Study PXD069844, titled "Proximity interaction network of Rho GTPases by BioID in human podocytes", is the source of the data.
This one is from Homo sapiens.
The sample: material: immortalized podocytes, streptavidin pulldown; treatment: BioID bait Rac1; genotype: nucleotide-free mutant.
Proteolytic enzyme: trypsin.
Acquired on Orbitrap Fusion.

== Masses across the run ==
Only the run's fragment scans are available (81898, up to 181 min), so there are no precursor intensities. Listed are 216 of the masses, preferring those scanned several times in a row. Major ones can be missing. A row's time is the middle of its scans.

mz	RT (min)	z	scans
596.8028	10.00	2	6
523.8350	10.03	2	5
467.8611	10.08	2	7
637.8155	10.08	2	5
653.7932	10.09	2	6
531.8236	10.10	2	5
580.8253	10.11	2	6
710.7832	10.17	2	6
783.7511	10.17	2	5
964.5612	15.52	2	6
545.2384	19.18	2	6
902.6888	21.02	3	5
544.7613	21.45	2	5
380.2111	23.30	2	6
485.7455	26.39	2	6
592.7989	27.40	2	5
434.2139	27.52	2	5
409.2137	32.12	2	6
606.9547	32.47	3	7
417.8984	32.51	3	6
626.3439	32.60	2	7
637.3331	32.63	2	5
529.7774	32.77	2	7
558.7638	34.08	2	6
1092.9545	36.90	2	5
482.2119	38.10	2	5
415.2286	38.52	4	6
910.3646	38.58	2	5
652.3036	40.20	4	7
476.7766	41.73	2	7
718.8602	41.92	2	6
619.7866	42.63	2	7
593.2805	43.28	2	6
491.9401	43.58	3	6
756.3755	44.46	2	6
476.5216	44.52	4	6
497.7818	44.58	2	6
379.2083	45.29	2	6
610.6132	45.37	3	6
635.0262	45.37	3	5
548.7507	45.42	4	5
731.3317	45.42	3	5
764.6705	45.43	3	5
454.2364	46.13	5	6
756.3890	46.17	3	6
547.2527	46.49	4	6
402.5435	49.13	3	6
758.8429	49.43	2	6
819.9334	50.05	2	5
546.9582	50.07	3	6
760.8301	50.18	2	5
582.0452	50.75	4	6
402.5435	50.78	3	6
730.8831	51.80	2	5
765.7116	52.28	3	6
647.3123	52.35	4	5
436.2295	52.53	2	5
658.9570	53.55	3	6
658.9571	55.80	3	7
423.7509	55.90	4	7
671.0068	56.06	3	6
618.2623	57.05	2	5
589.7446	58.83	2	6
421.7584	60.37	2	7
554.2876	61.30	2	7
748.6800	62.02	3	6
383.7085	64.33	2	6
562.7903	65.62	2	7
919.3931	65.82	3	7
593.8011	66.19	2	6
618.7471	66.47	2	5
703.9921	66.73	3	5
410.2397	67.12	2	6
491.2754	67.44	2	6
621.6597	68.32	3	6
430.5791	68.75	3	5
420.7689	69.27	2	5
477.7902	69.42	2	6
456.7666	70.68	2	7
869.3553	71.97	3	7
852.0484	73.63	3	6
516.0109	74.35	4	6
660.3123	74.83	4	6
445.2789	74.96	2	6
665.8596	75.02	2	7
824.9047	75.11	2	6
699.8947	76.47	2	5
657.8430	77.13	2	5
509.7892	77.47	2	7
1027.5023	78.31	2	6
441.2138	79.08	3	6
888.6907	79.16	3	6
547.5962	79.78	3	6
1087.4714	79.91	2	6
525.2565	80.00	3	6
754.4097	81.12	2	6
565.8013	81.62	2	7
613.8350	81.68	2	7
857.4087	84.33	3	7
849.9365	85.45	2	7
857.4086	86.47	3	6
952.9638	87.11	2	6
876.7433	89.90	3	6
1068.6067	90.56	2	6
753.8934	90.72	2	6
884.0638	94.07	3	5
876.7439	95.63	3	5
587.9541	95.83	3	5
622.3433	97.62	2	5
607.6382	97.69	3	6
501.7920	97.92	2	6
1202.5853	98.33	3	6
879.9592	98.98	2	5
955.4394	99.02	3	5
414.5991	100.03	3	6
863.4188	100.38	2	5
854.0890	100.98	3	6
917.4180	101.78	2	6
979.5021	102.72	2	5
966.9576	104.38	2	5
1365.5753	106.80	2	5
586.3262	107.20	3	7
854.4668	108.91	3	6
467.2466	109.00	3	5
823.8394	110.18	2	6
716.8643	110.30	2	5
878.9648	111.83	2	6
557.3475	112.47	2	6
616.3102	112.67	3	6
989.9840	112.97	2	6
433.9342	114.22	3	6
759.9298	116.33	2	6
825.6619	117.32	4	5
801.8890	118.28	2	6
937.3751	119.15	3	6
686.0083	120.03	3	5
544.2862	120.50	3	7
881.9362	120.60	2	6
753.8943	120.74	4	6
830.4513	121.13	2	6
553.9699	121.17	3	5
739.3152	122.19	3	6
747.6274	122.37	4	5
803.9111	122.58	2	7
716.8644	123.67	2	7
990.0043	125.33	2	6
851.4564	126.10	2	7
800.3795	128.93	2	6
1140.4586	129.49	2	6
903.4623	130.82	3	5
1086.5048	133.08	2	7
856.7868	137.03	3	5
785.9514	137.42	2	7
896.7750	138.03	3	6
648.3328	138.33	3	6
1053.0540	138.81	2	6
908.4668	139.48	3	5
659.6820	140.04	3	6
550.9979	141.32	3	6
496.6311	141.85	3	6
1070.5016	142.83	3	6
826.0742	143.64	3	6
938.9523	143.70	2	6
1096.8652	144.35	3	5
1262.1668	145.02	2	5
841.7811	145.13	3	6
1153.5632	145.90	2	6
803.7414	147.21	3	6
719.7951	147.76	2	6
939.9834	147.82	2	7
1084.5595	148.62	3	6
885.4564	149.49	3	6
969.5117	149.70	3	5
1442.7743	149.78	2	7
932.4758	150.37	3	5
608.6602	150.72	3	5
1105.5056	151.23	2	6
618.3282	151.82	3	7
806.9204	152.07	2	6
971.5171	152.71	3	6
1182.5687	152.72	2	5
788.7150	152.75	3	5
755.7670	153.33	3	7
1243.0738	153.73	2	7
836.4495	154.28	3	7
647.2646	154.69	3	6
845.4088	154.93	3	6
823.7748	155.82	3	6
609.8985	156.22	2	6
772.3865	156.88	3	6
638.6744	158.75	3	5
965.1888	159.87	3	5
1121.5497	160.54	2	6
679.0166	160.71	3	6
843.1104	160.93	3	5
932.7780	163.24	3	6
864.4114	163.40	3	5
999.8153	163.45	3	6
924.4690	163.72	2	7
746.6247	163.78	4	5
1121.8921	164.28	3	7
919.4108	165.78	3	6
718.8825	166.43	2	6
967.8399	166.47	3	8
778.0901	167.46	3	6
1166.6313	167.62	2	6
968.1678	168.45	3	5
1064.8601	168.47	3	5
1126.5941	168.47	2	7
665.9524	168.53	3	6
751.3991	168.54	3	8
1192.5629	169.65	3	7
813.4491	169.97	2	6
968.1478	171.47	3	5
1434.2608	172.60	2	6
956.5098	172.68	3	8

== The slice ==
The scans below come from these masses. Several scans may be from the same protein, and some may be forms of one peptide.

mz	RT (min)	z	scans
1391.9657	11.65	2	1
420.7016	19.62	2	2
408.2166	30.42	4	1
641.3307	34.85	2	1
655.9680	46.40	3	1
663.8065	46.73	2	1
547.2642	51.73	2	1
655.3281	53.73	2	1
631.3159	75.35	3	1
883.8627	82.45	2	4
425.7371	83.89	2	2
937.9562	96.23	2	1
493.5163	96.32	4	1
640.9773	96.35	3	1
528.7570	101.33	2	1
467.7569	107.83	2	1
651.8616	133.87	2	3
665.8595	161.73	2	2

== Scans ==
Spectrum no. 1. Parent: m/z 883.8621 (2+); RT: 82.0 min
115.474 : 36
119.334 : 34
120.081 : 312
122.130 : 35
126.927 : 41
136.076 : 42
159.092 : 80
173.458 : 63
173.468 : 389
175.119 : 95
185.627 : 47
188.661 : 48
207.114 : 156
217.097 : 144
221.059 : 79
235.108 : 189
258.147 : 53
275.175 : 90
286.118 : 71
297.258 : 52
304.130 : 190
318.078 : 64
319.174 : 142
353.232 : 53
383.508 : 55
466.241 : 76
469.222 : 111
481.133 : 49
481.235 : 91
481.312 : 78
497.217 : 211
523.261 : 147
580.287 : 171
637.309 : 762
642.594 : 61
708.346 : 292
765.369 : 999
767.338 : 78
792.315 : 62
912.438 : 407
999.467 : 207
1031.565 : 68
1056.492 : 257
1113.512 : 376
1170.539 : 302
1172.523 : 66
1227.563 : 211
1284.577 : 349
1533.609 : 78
Peptide call: FSSC(+58.01)GGGGGSFGAGGGFGSR
Confidence in the match: 99%
Also possible: none close
Source protein: Keratin, type II cytoskeletal 1 (KRT1, P04264) (or a close relative), a common contaminant
Fragment annotation: imm F 120.081, y1 175.119, a2 207.114, b2-H2O 217.097, b2 235.108, b3-H2O 304.130, y3 319.174, y4 466.241, y5 523.261, y6 580.287, y7 637.309, y8 708.346, y9 765.369, y10 912.438, y11 999.467, y12 1056.492, y13 1113.512, y14 1170.539, y15 1227.563, y16 1284.577

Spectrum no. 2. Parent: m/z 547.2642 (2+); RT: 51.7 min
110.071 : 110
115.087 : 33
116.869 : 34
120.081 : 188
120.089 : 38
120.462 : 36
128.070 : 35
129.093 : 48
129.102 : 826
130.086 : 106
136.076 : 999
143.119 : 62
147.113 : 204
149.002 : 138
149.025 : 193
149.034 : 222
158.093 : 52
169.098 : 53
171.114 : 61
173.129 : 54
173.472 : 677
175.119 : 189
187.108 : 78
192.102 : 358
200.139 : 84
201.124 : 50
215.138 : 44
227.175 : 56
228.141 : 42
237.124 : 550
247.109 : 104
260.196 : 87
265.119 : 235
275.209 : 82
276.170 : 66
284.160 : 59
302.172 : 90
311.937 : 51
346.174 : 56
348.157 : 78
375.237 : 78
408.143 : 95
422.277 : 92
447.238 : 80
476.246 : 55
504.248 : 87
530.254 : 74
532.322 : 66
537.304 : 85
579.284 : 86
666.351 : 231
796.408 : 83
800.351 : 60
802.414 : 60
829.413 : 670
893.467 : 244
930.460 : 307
Peptide call: YTYEDFKK
Confidence in the match: 99%
Also possible: none close
Source protein: Receptor-type tyrosine-protein phosphatase eta (PTPRJ, Q12913)
Fragment annotation: imm F 120.081, y1-H2O 129.102, y1-NH3 130.086, imm Y 136.076, y1 147.113, a2 237.124, b2-H2O 247.109, b2 265.119, y2 275.209, int. FK 276.170, int. YED 408.143, y3 422.277, y4 537.304, y5 666.351, y6 829.413, y7 930.460

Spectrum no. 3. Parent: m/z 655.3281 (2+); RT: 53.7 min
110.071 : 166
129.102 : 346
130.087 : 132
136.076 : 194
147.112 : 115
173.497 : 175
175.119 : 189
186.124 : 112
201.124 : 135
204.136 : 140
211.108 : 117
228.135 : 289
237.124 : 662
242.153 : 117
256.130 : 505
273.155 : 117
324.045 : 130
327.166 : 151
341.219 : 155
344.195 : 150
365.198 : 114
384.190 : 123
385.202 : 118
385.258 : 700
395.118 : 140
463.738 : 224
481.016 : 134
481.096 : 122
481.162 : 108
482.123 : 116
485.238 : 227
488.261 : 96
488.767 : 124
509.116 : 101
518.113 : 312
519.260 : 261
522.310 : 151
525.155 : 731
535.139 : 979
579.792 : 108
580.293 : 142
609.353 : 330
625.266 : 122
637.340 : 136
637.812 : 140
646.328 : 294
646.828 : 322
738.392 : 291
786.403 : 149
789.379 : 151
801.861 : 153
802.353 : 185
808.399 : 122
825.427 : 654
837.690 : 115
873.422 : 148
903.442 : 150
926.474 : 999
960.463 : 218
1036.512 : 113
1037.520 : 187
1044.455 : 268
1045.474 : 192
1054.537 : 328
Peptide call: (+27.99)-NIQTSESHPLR
Confidence in the match: 85%
Also possible: none close
Source protein: Receptor-type tyrosine-protein phosphatase eta (PTPRJ, Q12913)
Fragment annotation: imm H 110.071, y1 175.119, a2 228.135, int. IQ 242.153, b2 256.130, b3 384.190, y3 385.258, y8^2 463.738, b4 485.238, y9-NH3^2 519.260, y4 522.310, y5 609.353, parent-H2O^2 646.328, parent-NH3^2 646.828, y6 738.392, y7-NH3 808.399, y7 825.427, y8 926.474, y9-H2O 1036.512, y9-NH3 1037.520, y9 1054.537

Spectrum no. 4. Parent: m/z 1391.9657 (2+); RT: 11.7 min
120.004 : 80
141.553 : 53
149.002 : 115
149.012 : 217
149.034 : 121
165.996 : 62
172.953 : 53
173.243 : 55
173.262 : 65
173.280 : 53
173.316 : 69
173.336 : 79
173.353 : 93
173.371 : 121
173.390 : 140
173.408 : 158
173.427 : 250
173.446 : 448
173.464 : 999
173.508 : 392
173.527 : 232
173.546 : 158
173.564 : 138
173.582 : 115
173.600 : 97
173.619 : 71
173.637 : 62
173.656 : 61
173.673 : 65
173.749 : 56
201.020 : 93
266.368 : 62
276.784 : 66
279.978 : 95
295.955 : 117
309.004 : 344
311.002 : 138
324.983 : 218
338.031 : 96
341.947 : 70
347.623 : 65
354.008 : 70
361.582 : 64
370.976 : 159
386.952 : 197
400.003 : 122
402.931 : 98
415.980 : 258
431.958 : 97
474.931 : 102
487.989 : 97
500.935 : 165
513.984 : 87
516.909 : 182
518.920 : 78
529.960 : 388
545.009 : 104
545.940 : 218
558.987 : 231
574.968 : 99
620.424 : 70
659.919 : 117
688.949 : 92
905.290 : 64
Peptide call: unidentified

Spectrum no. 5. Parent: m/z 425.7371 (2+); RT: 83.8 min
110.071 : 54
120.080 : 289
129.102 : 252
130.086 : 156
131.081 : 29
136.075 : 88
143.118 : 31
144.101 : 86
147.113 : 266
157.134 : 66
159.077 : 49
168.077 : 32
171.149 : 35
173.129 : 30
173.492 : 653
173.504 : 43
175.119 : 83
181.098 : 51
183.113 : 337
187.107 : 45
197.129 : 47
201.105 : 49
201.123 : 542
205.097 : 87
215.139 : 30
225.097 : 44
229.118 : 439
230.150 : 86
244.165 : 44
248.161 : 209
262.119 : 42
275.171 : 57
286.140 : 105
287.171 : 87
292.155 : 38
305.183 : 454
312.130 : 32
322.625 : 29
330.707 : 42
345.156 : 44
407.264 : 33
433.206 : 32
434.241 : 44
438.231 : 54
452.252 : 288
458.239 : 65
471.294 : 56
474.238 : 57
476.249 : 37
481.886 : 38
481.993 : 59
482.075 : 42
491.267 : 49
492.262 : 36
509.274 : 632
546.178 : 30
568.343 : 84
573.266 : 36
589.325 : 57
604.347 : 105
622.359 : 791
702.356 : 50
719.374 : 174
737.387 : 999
Peptide call: IDLGFGTK
Confidence in the match: 99%
Also possible: none close
Source protein: Protein CIP2A (CIP2A, Q8TCG1)
Fragment annotation: imm F 120.080, y1-H2O 129.102, y1-NH3 130.086, int. GT-CO 131.081, y1 147.113, int. GT 159.077, a2 201.123, int. GF 205.097, b2 229.118, y2-H2O 230.150, y2 248.161, int. GFG 262.119, int. DLG 286.140, y3-H2O 287.171, y3 305.183, int. DLGF 433.206, y4-H2O 434.241, y4 452.252, y5-H2O 491.267, y5 509.274, y6-H2O 604.347, y6 622.359, y7-H2O 719.374, y7 737.387

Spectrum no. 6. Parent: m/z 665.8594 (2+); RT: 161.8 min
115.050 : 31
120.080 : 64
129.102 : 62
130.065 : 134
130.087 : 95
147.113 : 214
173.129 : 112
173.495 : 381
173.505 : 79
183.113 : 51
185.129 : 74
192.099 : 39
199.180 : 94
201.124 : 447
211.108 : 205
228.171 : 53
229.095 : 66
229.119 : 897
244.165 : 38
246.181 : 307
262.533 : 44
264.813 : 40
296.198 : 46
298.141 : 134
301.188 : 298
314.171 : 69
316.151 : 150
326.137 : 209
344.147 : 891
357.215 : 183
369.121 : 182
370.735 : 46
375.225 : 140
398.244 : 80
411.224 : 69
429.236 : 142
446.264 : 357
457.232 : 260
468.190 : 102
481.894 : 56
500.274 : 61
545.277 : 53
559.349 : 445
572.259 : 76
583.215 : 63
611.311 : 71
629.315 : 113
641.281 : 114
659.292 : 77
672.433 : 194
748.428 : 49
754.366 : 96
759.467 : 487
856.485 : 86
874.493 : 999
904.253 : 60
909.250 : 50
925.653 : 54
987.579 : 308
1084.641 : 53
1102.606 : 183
Peptide call: (+27.99)-SLDLDSIIAEVK
Confidence in the match: 85%
Also possible: S(+27.99)LDLDSIIAEVK (5%)
Source protein: Keratin, type II cytoskeletal 1 (KRT1, P04264) (or a close relative), a common contaminant
Fragment annotation for the first candidate: y1-H2O 129.102, y1-NH3 130.087, y1 147.113, int. IA 185.129, a2 201.124, b2-H2O 211.108, y2-H2O 228.171, b2 229.119, y2 246.181, int. IAE 314.171, a3 316.151, b3-H2O 326.137, b3 344.147, y3-H2O 357.215, y3 375.225, y4-NH3 429.236, y4 446.264, b4 457.232, y5 559.349, b5 572.259, b6-H2O 641.281, b6 659.292, y6 672.433, b7-H2O 754.366, y7 759.467, y8-H2O 856.485, y8 874.493, y9 987.579, y10 1102.606

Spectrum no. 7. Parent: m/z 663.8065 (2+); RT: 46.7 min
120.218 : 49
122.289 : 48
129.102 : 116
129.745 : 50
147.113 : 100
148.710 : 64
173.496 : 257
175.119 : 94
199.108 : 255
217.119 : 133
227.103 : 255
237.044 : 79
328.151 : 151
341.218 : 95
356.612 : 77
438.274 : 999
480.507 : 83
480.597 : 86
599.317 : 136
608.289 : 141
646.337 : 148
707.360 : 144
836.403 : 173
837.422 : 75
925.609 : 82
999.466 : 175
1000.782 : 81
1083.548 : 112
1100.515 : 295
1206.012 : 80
Peptide call: PETYEVDSGTTK
Confidence in the match: 99%
Also possible: none close
Source protein: DNA-directed RNA polymerase I subunit RPA43 (POLR1F, Q3B726)
Fragment annotation: y1-H2O 129.102, y1 147.113, a2 199.108, b2 227.103, b3 328.151, y6 608.289, y7 707.360, y8 836.403, y9 999.466, y10 1100.515

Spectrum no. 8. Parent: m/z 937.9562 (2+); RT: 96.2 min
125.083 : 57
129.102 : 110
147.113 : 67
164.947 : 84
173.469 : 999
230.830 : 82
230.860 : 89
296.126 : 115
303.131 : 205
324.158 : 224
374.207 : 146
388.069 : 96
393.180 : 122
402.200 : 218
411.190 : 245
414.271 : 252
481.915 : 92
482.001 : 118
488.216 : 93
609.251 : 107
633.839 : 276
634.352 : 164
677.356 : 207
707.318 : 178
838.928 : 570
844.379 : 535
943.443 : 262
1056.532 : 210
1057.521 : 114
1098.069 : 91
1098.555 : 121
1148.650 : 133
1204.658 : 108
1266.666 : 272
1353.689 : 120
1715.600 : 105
Peptide call: (-17.03)-QSPPESPILVHC(+58.01)SAGVGR
Confidence in the match: 99%
Also possible: none close
Source protein: Receptor-type tyrosine-protein phosphatase eta (PTPRJ, Q12913)
Fragment annotation: b3 296.126, int. PPE 324.158, b4 393.180, int. SPPE 411.190, b6 609.251, y12^2 633.839, y13^2 677.356, y7 707.318, y16^2 838.928, y8 844.379, y9 943.443, y10 1056.532, y12 1266.666, y13 1353.689

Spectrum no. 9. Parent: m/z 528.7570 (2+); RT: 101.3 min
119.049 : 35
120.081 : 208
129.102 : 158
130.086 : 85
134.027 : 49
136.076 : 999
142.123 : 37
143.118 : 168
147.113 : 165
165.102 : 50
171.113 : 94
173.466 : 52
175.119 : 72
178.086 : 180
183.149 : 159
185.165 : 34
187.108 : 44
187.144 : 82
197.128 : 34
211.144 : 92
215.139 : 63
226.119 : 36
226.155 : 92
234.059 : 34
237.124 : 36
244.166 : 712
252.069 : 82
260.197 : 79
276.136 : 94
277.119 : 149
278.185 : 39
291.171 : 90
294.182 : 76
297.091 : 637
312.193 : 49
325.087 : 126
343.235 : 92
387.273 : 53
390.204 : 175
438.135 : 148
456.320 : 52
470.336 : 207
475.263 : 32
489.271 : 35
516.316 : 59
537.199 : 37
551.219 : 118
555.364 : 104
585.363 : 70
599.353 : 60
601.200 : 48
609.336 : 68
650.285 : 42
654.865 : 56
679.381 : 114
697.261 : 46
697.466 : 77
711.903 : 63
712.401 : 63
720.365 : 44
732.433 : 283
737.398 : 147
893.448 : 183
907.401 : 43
Peptide call: YC(+58.01)FEIVPK
Confidence in the match: 99%
Also possible: none close
Source protein: Receptor-type tyrosine-protein phosphatase eta (PTPRJ, Q12913)
Fragment annotation: imm F 120.081, y1-H2O 129.102, y1-NH3 130.086, imm Y 136.076, y1 147.113, int. VP 197.128, y2-H2O 226.155, y2 244.166, int. FE 277.119, a2 297.091, b2 325.087, y3 343.235, int. FEI 390.204, int. C(+58.01)FE 438.135, y4 456.320, int. FEIV 489.271, int. C(+58.01)FEI 551.219, y5 585.363, b4 601.200, y6 732.433, y7 893.448

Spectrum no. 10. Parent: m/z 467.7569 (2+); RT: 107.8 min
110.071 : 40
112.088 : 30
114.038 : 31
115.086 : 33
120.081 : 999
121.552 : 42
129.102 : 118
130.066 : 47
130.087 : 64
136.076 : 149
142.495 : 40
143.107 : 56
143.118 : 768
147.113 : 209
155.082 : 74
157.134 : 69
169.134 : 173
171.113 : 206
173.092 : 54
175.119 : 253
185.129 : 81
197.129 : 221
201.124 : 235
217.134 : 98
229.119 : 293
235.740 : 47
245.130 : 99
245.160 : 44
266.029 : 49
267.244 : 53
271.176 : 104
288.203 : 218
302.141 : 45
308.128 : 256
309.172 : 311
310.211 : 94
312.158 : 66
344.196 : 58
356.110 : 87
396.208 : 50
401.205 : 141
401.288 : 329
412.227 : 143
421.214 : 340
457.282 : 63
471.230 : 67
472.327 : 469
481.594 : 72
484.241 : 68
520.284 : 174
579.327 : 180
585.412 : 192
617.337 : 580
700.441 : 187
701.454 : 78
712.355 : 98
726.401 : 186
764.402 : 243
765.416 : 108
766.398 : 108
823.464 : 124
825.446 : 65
Peptide call: GIFPVLC(+58.01)K
Confidence in the match: 99%
Also possible: none close
Source protein: Pyruvate kinase PKM (PKM, P14618)
Fragment annotation: imm F 120.081, y1-H2O 129.102, y1-NH3 130.087, a2 143.118, y1 147.113, int. PV-CO 169.134, b2 171.113, int. PV 197.129, int. FP-CO 217.134, int. FP 245.130, y2 308.128, y5^2 309.172, int. PVL 310.211, int. FPV 344.196, y3 421.214, int. IFPV 457.282, int. PVLC(+58.01) 471.230, y4 520.284, y5 617.337, y6 764.402

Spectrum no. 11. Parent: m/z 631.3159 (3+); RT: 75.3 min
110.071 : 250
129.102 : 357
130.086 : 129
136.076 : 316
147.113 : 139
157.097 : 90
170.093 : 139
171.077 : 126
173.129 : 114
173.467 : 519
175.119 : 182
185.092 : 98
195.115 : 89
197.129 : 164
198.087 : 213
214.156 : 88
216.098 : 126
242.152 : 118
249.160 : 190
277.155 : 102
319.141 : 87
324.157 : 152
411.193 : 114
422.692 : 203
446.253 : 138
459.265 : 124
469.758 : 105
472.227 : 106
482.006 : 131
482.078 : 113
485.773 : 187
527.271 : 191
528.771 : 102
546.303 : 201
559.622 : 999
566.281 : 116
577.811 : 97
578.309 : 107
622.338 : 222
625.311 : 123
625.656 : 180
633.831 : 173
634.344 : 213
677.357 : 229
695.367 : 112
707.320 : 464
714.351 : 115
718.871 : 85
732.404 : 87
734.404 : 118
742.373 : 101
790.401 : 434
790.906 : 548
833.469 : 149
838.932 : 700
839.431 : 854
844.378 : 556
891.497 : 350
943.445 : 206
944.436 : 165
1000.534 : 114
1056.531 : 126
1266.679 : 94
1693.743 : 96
Against scan 8, this peptide measures about 17.03 Da heavier. The peaks in common include scan 8's y7, y8, y9, y10, y12, y12^2, y13^2 and y16^2.
Peptide call: QSPPESPILVHC(+58.01)SAGVGR
Confidence in the match: 99%
Also possible: none close
Source protein: Receptor-type tyrosine-protein phosphatase eta (PTPRJ, Q12913)
Fragment annotation: imm H 110.071, y1 175.119, b2-H2O 198.087, b2 216.098, int. PPE 324.157, y8^2 422.692, y5 459.265, y9^2 472.227, y15^3 527.271, y10^2 528.771, y6 546.303, y16^3 559.622, parent-H2O^3 625.311, parent-NH3^3 625.656, y12^2 633.831, y13^2 677.357, y7 707.320, y15^2 790.401, y15^2 13C 790.906, y16^2 838.932, y16^2 13C 839.431, y8 844.378, y9 943.445, y10 1056.531, y12 1266.679

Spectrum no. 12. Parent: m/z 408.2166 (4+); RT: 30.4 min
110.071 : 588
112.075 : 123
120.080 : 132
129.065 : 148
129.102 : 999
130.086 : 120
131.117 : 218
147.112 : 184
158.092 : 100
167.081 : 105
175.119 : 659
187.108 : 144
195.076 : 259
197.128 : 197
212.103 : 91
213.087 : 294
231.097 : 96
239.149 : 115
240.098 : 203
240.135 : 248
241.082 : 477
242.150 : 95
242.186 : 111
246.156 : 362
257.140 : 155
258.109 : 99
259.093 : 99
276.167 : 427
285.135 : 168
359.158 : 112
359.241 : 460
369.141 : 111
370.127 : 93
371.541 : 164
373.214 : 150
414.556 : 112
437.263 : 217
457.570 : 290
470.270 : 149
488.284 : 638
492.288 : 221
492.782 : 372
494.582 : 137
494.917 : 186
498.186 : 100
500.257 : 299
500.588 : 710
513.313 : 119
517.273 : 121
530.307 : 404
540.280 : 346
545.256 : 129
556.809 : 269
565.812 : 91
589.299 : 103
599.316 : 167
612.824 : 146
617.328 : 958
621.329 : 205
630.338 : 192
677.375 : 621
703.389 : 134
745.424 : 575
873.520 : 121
Peptide call: LQEEEQKKEELAR
Confidence in the match: 99%
Also possible: none close
Source protein: Targeting protein for Xklp2 (TPX2, Q9ULW0)
Fragment annotation: y1-NH3 158.092, y1 175.119, b2 242.150, y2 246.156, y3 359.241, y6^2 373.214, y7^2 437.263, y4-H2O 470.270, y4 488.284, y8-H2O^2 492.288, y8-NH3^2 492.782, y9-H2O^2 556.809, y9^2 565.812, y5-H2O 599.316, y5 617.328, y10-H2O^2 621.329, y10^2 630.338, y6 745.424, y7 873.520

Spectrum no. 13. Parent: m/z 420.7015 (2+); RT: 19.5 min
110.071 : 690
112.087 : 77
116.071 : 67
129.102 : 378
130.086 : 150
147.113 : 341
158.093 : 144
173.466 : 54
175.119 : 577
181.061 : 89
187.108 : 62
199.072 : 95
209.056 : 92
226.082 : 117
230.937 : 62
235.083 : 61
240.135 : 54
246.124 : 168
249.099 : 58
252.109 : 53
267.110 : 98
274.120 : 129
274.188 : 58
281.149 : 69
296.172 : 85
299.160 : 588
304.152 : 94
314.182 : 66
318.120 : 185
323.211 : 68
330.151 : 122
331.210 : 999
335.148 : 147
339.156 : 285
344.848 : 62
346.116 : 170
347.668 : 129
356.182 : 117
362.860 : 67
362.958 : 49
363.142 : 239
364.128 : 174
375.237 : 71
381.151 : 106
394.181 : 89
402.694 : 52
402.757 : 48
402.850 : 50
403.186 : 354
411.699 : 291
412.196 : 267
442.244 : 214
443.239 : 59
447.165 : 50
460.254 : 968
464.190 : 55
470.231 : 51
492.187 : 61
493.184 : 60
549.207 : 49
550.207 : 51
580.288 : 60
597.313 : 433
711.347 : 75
Peptide call: ENHEGVR
Confidence in the match: 99%
Also possible: none close
Source protein: Pyruvate kinase PKM (PKM, P14618)
Fragment annotation: imm H 110.071, imm R-NH3 112.087, y1-NH3 158.093, y1 175.119, b2-H2O 226.082, int. HE-H2O 249.099, int. NH 252.109, int. HE 267.110, y2 274.188, y5^2 299.160, y3-NH3 314.182, y3 331.210, y6-NH3^2 347.668, y6^2 356.182, b3-H2O 363.142, b3-NH3 364.128, b3 381.151, parent-H2O^2 411.699, y4-H2O 442.244, y4 460.254, b4-H2O 492.187, b5-H2O 549.207, y5-NH3 580.288, y5 597.313

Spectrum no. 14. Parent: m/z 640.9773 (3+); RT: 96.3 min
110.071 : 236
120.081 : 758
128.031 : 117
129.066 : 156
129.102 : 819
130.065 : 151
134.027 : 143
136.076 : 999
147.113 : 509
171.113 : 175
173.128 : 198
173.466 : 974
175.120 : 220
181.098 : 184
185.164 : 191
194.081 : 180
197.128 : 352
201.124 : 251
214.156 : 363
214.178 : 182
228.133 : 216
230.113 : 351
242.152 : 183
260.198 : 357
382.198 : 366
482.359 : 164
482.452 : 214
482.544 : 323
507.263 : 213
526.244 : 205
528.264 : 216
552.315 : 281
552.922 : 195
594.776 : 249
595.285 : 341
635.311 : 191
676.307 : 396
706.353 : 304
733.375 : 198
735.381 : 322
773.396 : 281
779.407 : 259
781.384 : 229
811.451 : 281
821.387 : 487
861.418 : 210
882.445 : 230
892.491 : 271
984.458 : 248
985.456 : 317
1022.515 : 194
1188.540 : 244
Peptide call: QITQVYGFYDEC(+58.01)LRK
Confidence in the match: 99%
Also possible: none close
Source protein: Serine/threonine-protein phosphatase 2A catalytic subunit alpha isoform (PPP2CA, P67775) (or a close relative)
Fragment annotation: imm F 120.081, y1-H2O 129.102, imm Y 136.076, y1 147.113, a2 214.156, b2 242.152, b5-H2O 552.315, y9^2 594.776, parent-NH3^3 635.311, y10^2 676.307, y5 706.353, b7-NH3 773.396, y6 821.387, y7 984.458, y9 1188.540

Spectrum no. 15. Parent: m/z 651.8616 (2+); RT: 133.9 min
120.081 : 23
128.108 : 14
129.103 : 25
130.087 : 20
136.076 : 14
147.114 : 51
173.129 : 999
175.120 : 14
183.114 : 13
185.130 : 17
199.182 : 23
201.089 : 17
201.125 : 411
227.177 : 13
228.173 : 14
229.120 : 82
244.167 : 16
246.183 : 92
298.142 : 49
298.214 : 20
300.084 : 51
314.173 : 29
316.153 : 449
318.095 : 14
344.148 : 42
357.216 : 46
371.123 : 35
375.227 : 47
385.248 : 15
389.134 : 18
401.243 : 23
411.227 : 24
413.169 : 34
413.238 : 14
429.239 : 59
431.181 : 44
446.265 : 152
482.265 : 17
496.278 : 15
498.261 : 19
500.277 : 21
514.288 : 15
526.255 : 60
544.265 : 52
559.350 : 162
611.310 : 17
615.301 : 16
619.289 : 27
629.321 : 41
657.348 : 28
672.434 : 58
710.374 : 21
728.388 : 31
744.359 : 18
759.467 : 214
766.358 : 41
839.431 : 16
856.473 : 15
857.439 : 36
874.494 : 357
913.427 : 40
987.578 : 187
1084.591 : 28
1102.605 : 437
Against scan 6, this peptide measures about 28.00 Da lighter. The peaks in common include scan 6's y3, y4, y5, y6, y7, y8, y9 and y10. Shifted by that mass: that scan's b2 to 201.125, b3 to 316.153, b4 to 429.239, b5 to 544.265.
Peptide call: SLDLDSIIAEVK
Confidence in the match: 99%
Also possible: none close
Source protein: Keratin, type II cytoskeletal 1 (KRT1, P04264) (or a close relative), a common contaminant
Fragment annotation: y1-H2O 129.103, y1-NH3 130.087, y1 147.114, a2 173.129, b2-H2O 183.114, int. IA 185.130, int. II-CO 199.182, int. AE 201.089, b2 201.125, int. II 227.177, y2-H2O 228.173, int. LD 229.120, y2 246.183, b3-H2O 298.142, int. IIA 298.214, int. IAE 314.173, b3 316.153, int. DLD 344.148, y3-H2O 357.216, y3 375.227, int. SIIA 385.248, a4 401.243, b4-H2O 411.227, b4 429.239, int. DLDS 431.181, y4 446.265, b5-H2O 526.255, b5 544.265, y5 559.350, y6 672.434, y7 759.467, y8 874.494, y9 987.578, y10-H2O 1084.591, y10 1102.605

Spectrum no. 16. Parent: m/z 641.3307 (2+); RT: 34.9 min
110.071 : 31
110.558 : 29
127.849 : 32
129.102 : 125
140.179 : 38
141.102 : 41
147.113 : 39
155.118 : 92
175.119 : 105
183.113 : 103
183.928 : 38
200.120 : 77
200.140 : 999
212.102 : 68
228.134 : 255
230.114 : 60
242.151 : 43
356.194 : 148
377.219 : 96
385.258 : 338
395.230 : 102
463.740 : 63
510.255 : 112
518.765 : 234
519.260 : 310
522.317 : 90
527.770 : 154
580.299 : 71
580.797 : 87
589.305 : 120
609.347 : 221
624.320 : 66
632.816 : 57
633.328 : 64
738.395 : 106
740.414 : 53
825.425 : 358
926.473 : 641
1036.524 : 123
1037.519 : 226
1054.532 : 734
Compared with scan 3, the neutral mass is about 27.99 Da lighter. Recurring here: scan 3's y3, y4, y5, y6, y7, y8, y8^2 and y9. Shifted by that mass: that scan's b2 to 228.134, b3 to 356.194.
Peptide call: NIQTSESHPLR
Confidence in the match: 99%
Also possible: none close
Source protein: Receptor-type tyrosine-protein phosphatase eta (PTPRJ, Q12913)
Fragment annotation: imm H 110.071, y1 175.119, a2 200.140, int. QT-H2O 212.102, b2 228.134, int. QT 230.114, int. IQ 242.151, b3 356.194, y3 385.258, y8^2 463.740, y9-H2O^2 518.765, y9-NH3^2 519.260, y4 522.317, y9^2 527.770, y5 609.347, parent-NH3^2 632.816, y6 738.395, y7 825.425, y8 926.473, y9-H2O 1036.524, y9 1054.532

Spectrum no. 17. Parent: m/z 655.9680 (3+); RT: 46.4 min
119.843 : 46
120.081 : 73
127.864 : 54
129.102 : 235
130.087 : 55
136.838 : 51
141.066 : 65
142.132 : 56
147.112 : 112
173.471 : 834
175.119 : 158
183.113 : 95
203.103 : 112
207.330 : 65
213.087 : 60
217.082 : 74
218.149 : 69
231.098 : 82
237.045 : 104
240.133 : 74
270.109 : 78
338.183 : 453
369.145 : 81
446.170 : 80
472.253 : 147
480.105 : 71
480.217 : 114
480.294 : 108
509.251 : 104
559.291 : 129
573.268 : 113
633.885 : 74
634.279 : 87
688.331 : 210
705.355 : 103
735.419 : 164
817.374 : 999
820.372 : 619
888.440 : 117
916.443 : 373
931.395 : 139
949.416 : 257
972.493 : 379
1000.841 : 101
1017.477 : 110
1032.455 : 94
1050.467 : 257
Peptide call: RSEVSEEVTEN(+0.98)GTEEAAK
Confidence in the match: 95%
Also possible: none close
Source protein: DNA-directed RNA polymerase I subunit RPA43 (POLR1F, Q3B726)
Fragment annotation: y1-H2O 129.102, y1-NH3 130.087, y1 147.112, int. TE-CO 203.103, int. TE-H2O 213.087, int. SE 217.082, y2 218.149, int. TE 231.098, b4 472.253, b9^2 509.251, b5 559.291, b6 688.331, y7 705.355, b7 817.374, y8 820.372, b8 916.443, y9-H2O 931.395, y9 949.416, b9 1017.477, y10-H2O 1032.455, y10 1050.467

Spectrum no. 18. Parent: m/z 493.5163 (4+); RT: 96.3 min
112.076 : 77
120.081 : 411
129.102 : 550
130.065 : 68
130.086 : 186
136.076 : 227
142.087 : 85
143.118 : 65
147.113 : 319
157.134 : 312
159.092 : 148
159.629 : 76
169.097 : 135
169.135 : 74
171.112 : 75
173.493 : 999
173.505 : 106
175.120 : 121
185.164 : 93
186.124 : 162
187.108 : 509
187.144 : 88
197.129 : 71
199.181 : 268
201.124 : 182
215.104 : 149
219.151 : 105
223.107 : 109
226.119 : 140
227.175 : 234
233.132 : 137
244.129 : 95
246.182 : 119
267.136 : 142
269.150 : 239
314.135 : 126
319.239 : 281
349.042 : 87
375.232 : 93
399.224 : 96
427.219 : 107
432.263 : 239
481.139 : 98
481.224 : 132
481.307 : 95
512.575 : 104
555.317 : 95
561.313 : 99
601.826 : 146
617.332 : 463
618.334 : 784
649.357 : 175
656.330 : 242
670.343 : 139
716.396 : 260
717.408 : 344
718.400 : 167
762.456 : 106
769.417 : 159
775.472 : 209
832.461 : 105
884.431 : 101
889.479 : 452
Peptide call: VDKPSEIVDVGDK(+58.01)VWVK
Confidence in the match: 70%
Also possible: none close
Source protein: Zinc finger CCHC domain-containing protein 17 (ZCCHC17, Q9NP64), if the peptide is right
Fragment annotation: y1-H2O 129.102, y1-NH3 130.086, y1 147.113, imm W 159.092, a2 187.108, b2 215.104, y2 246.182, int. PSE 314.135, int. PSEI 427.219, y3 432.263, y10^2 601.826, y11-H2O^2 649.357, b6 656.330, b7 769.417, y6 832.461, y7 889.479

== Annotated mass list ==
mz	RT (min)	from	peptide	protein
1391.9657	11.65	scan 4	unknown	-
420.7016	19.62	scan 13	ENHEGVR	PKM
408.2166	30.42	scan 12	LQEEEQKKEELAR	TPX2
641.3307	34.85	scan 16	NIQTSESHPLR	PTPRJ
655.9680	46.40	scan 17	RSEVSEEVTEN(+0.98)GTEEAAK	POLR1F
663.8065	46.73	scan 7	PETYEVDSGTTK	POLR1F
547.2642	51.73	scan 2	YTYEDFKK	PTPRJ
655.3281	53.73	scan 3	(+27.99)-NIQTSESHPLR	PTPRJ
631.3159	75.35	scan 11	QSPPESPILVHC(+58.01)SAGVGR	PTPRJ
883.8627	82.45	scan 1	FSSC(+58.01)GGGGGSFGAGGGFGSR	KRT1 (or a close relative), a contaminant
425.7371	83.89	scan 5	IDLGFGTK	CIP2A
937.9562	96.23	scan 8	(-17.03)-QSPPESPILVHC(+58.01)SAGVGR	PTPRJ
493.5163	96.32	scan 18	VDKPSEIVDVGDK(+58.01)VWVK (uncertain)	ZCCHC17, if the peptide is right
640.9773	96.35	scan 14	QITQVYGFYDEC(+58.01)LRK	PPP2CA (or a close relative)
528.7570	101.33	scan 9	YC(+58.01)FEIVPK	PTPRJ
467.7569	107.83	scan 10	GIFPVLC(+58.01)K	PKM
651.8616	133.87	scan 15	SLDLDSIIAEVK	KRT1 (or a close relative), a contaminant
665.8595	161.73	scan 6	(+27.99)-SLDLDSIIAEVK (site uncertain)	KRT1 (or a close relative), a contaminant

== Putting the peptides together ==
- Scans 1, 6 and 15: 2 peptides of Keratin, type II cytoskeletal 1 (KRT1, P04264), a common contaminant. These scans cover residues 46-65 and 344-355 of its 644 residues.
- Scans 2, 3, 8, 9, 11 and 16: 4 peptides of Receptor-type tyrosine-protein phosphatase eta (PTPRJ, Q12913). These scans cover residues 515-522, 869-876, 1186-1196 and 1228-1245 of its 1337 residues.
- Scans 7 and 17: 2 peptides of DNA-directed RNA polymerase I subunit RPA43 (POLR1F, Q3B726). These scans cover residues 207-224 and 235-246 of its 338 residues.
- Scans 10 and 13: 2 peptides of Pyruvate kinase PKM (PKM, P14618). These scans cover residues 272-278 and 468-475 of its 531 residues.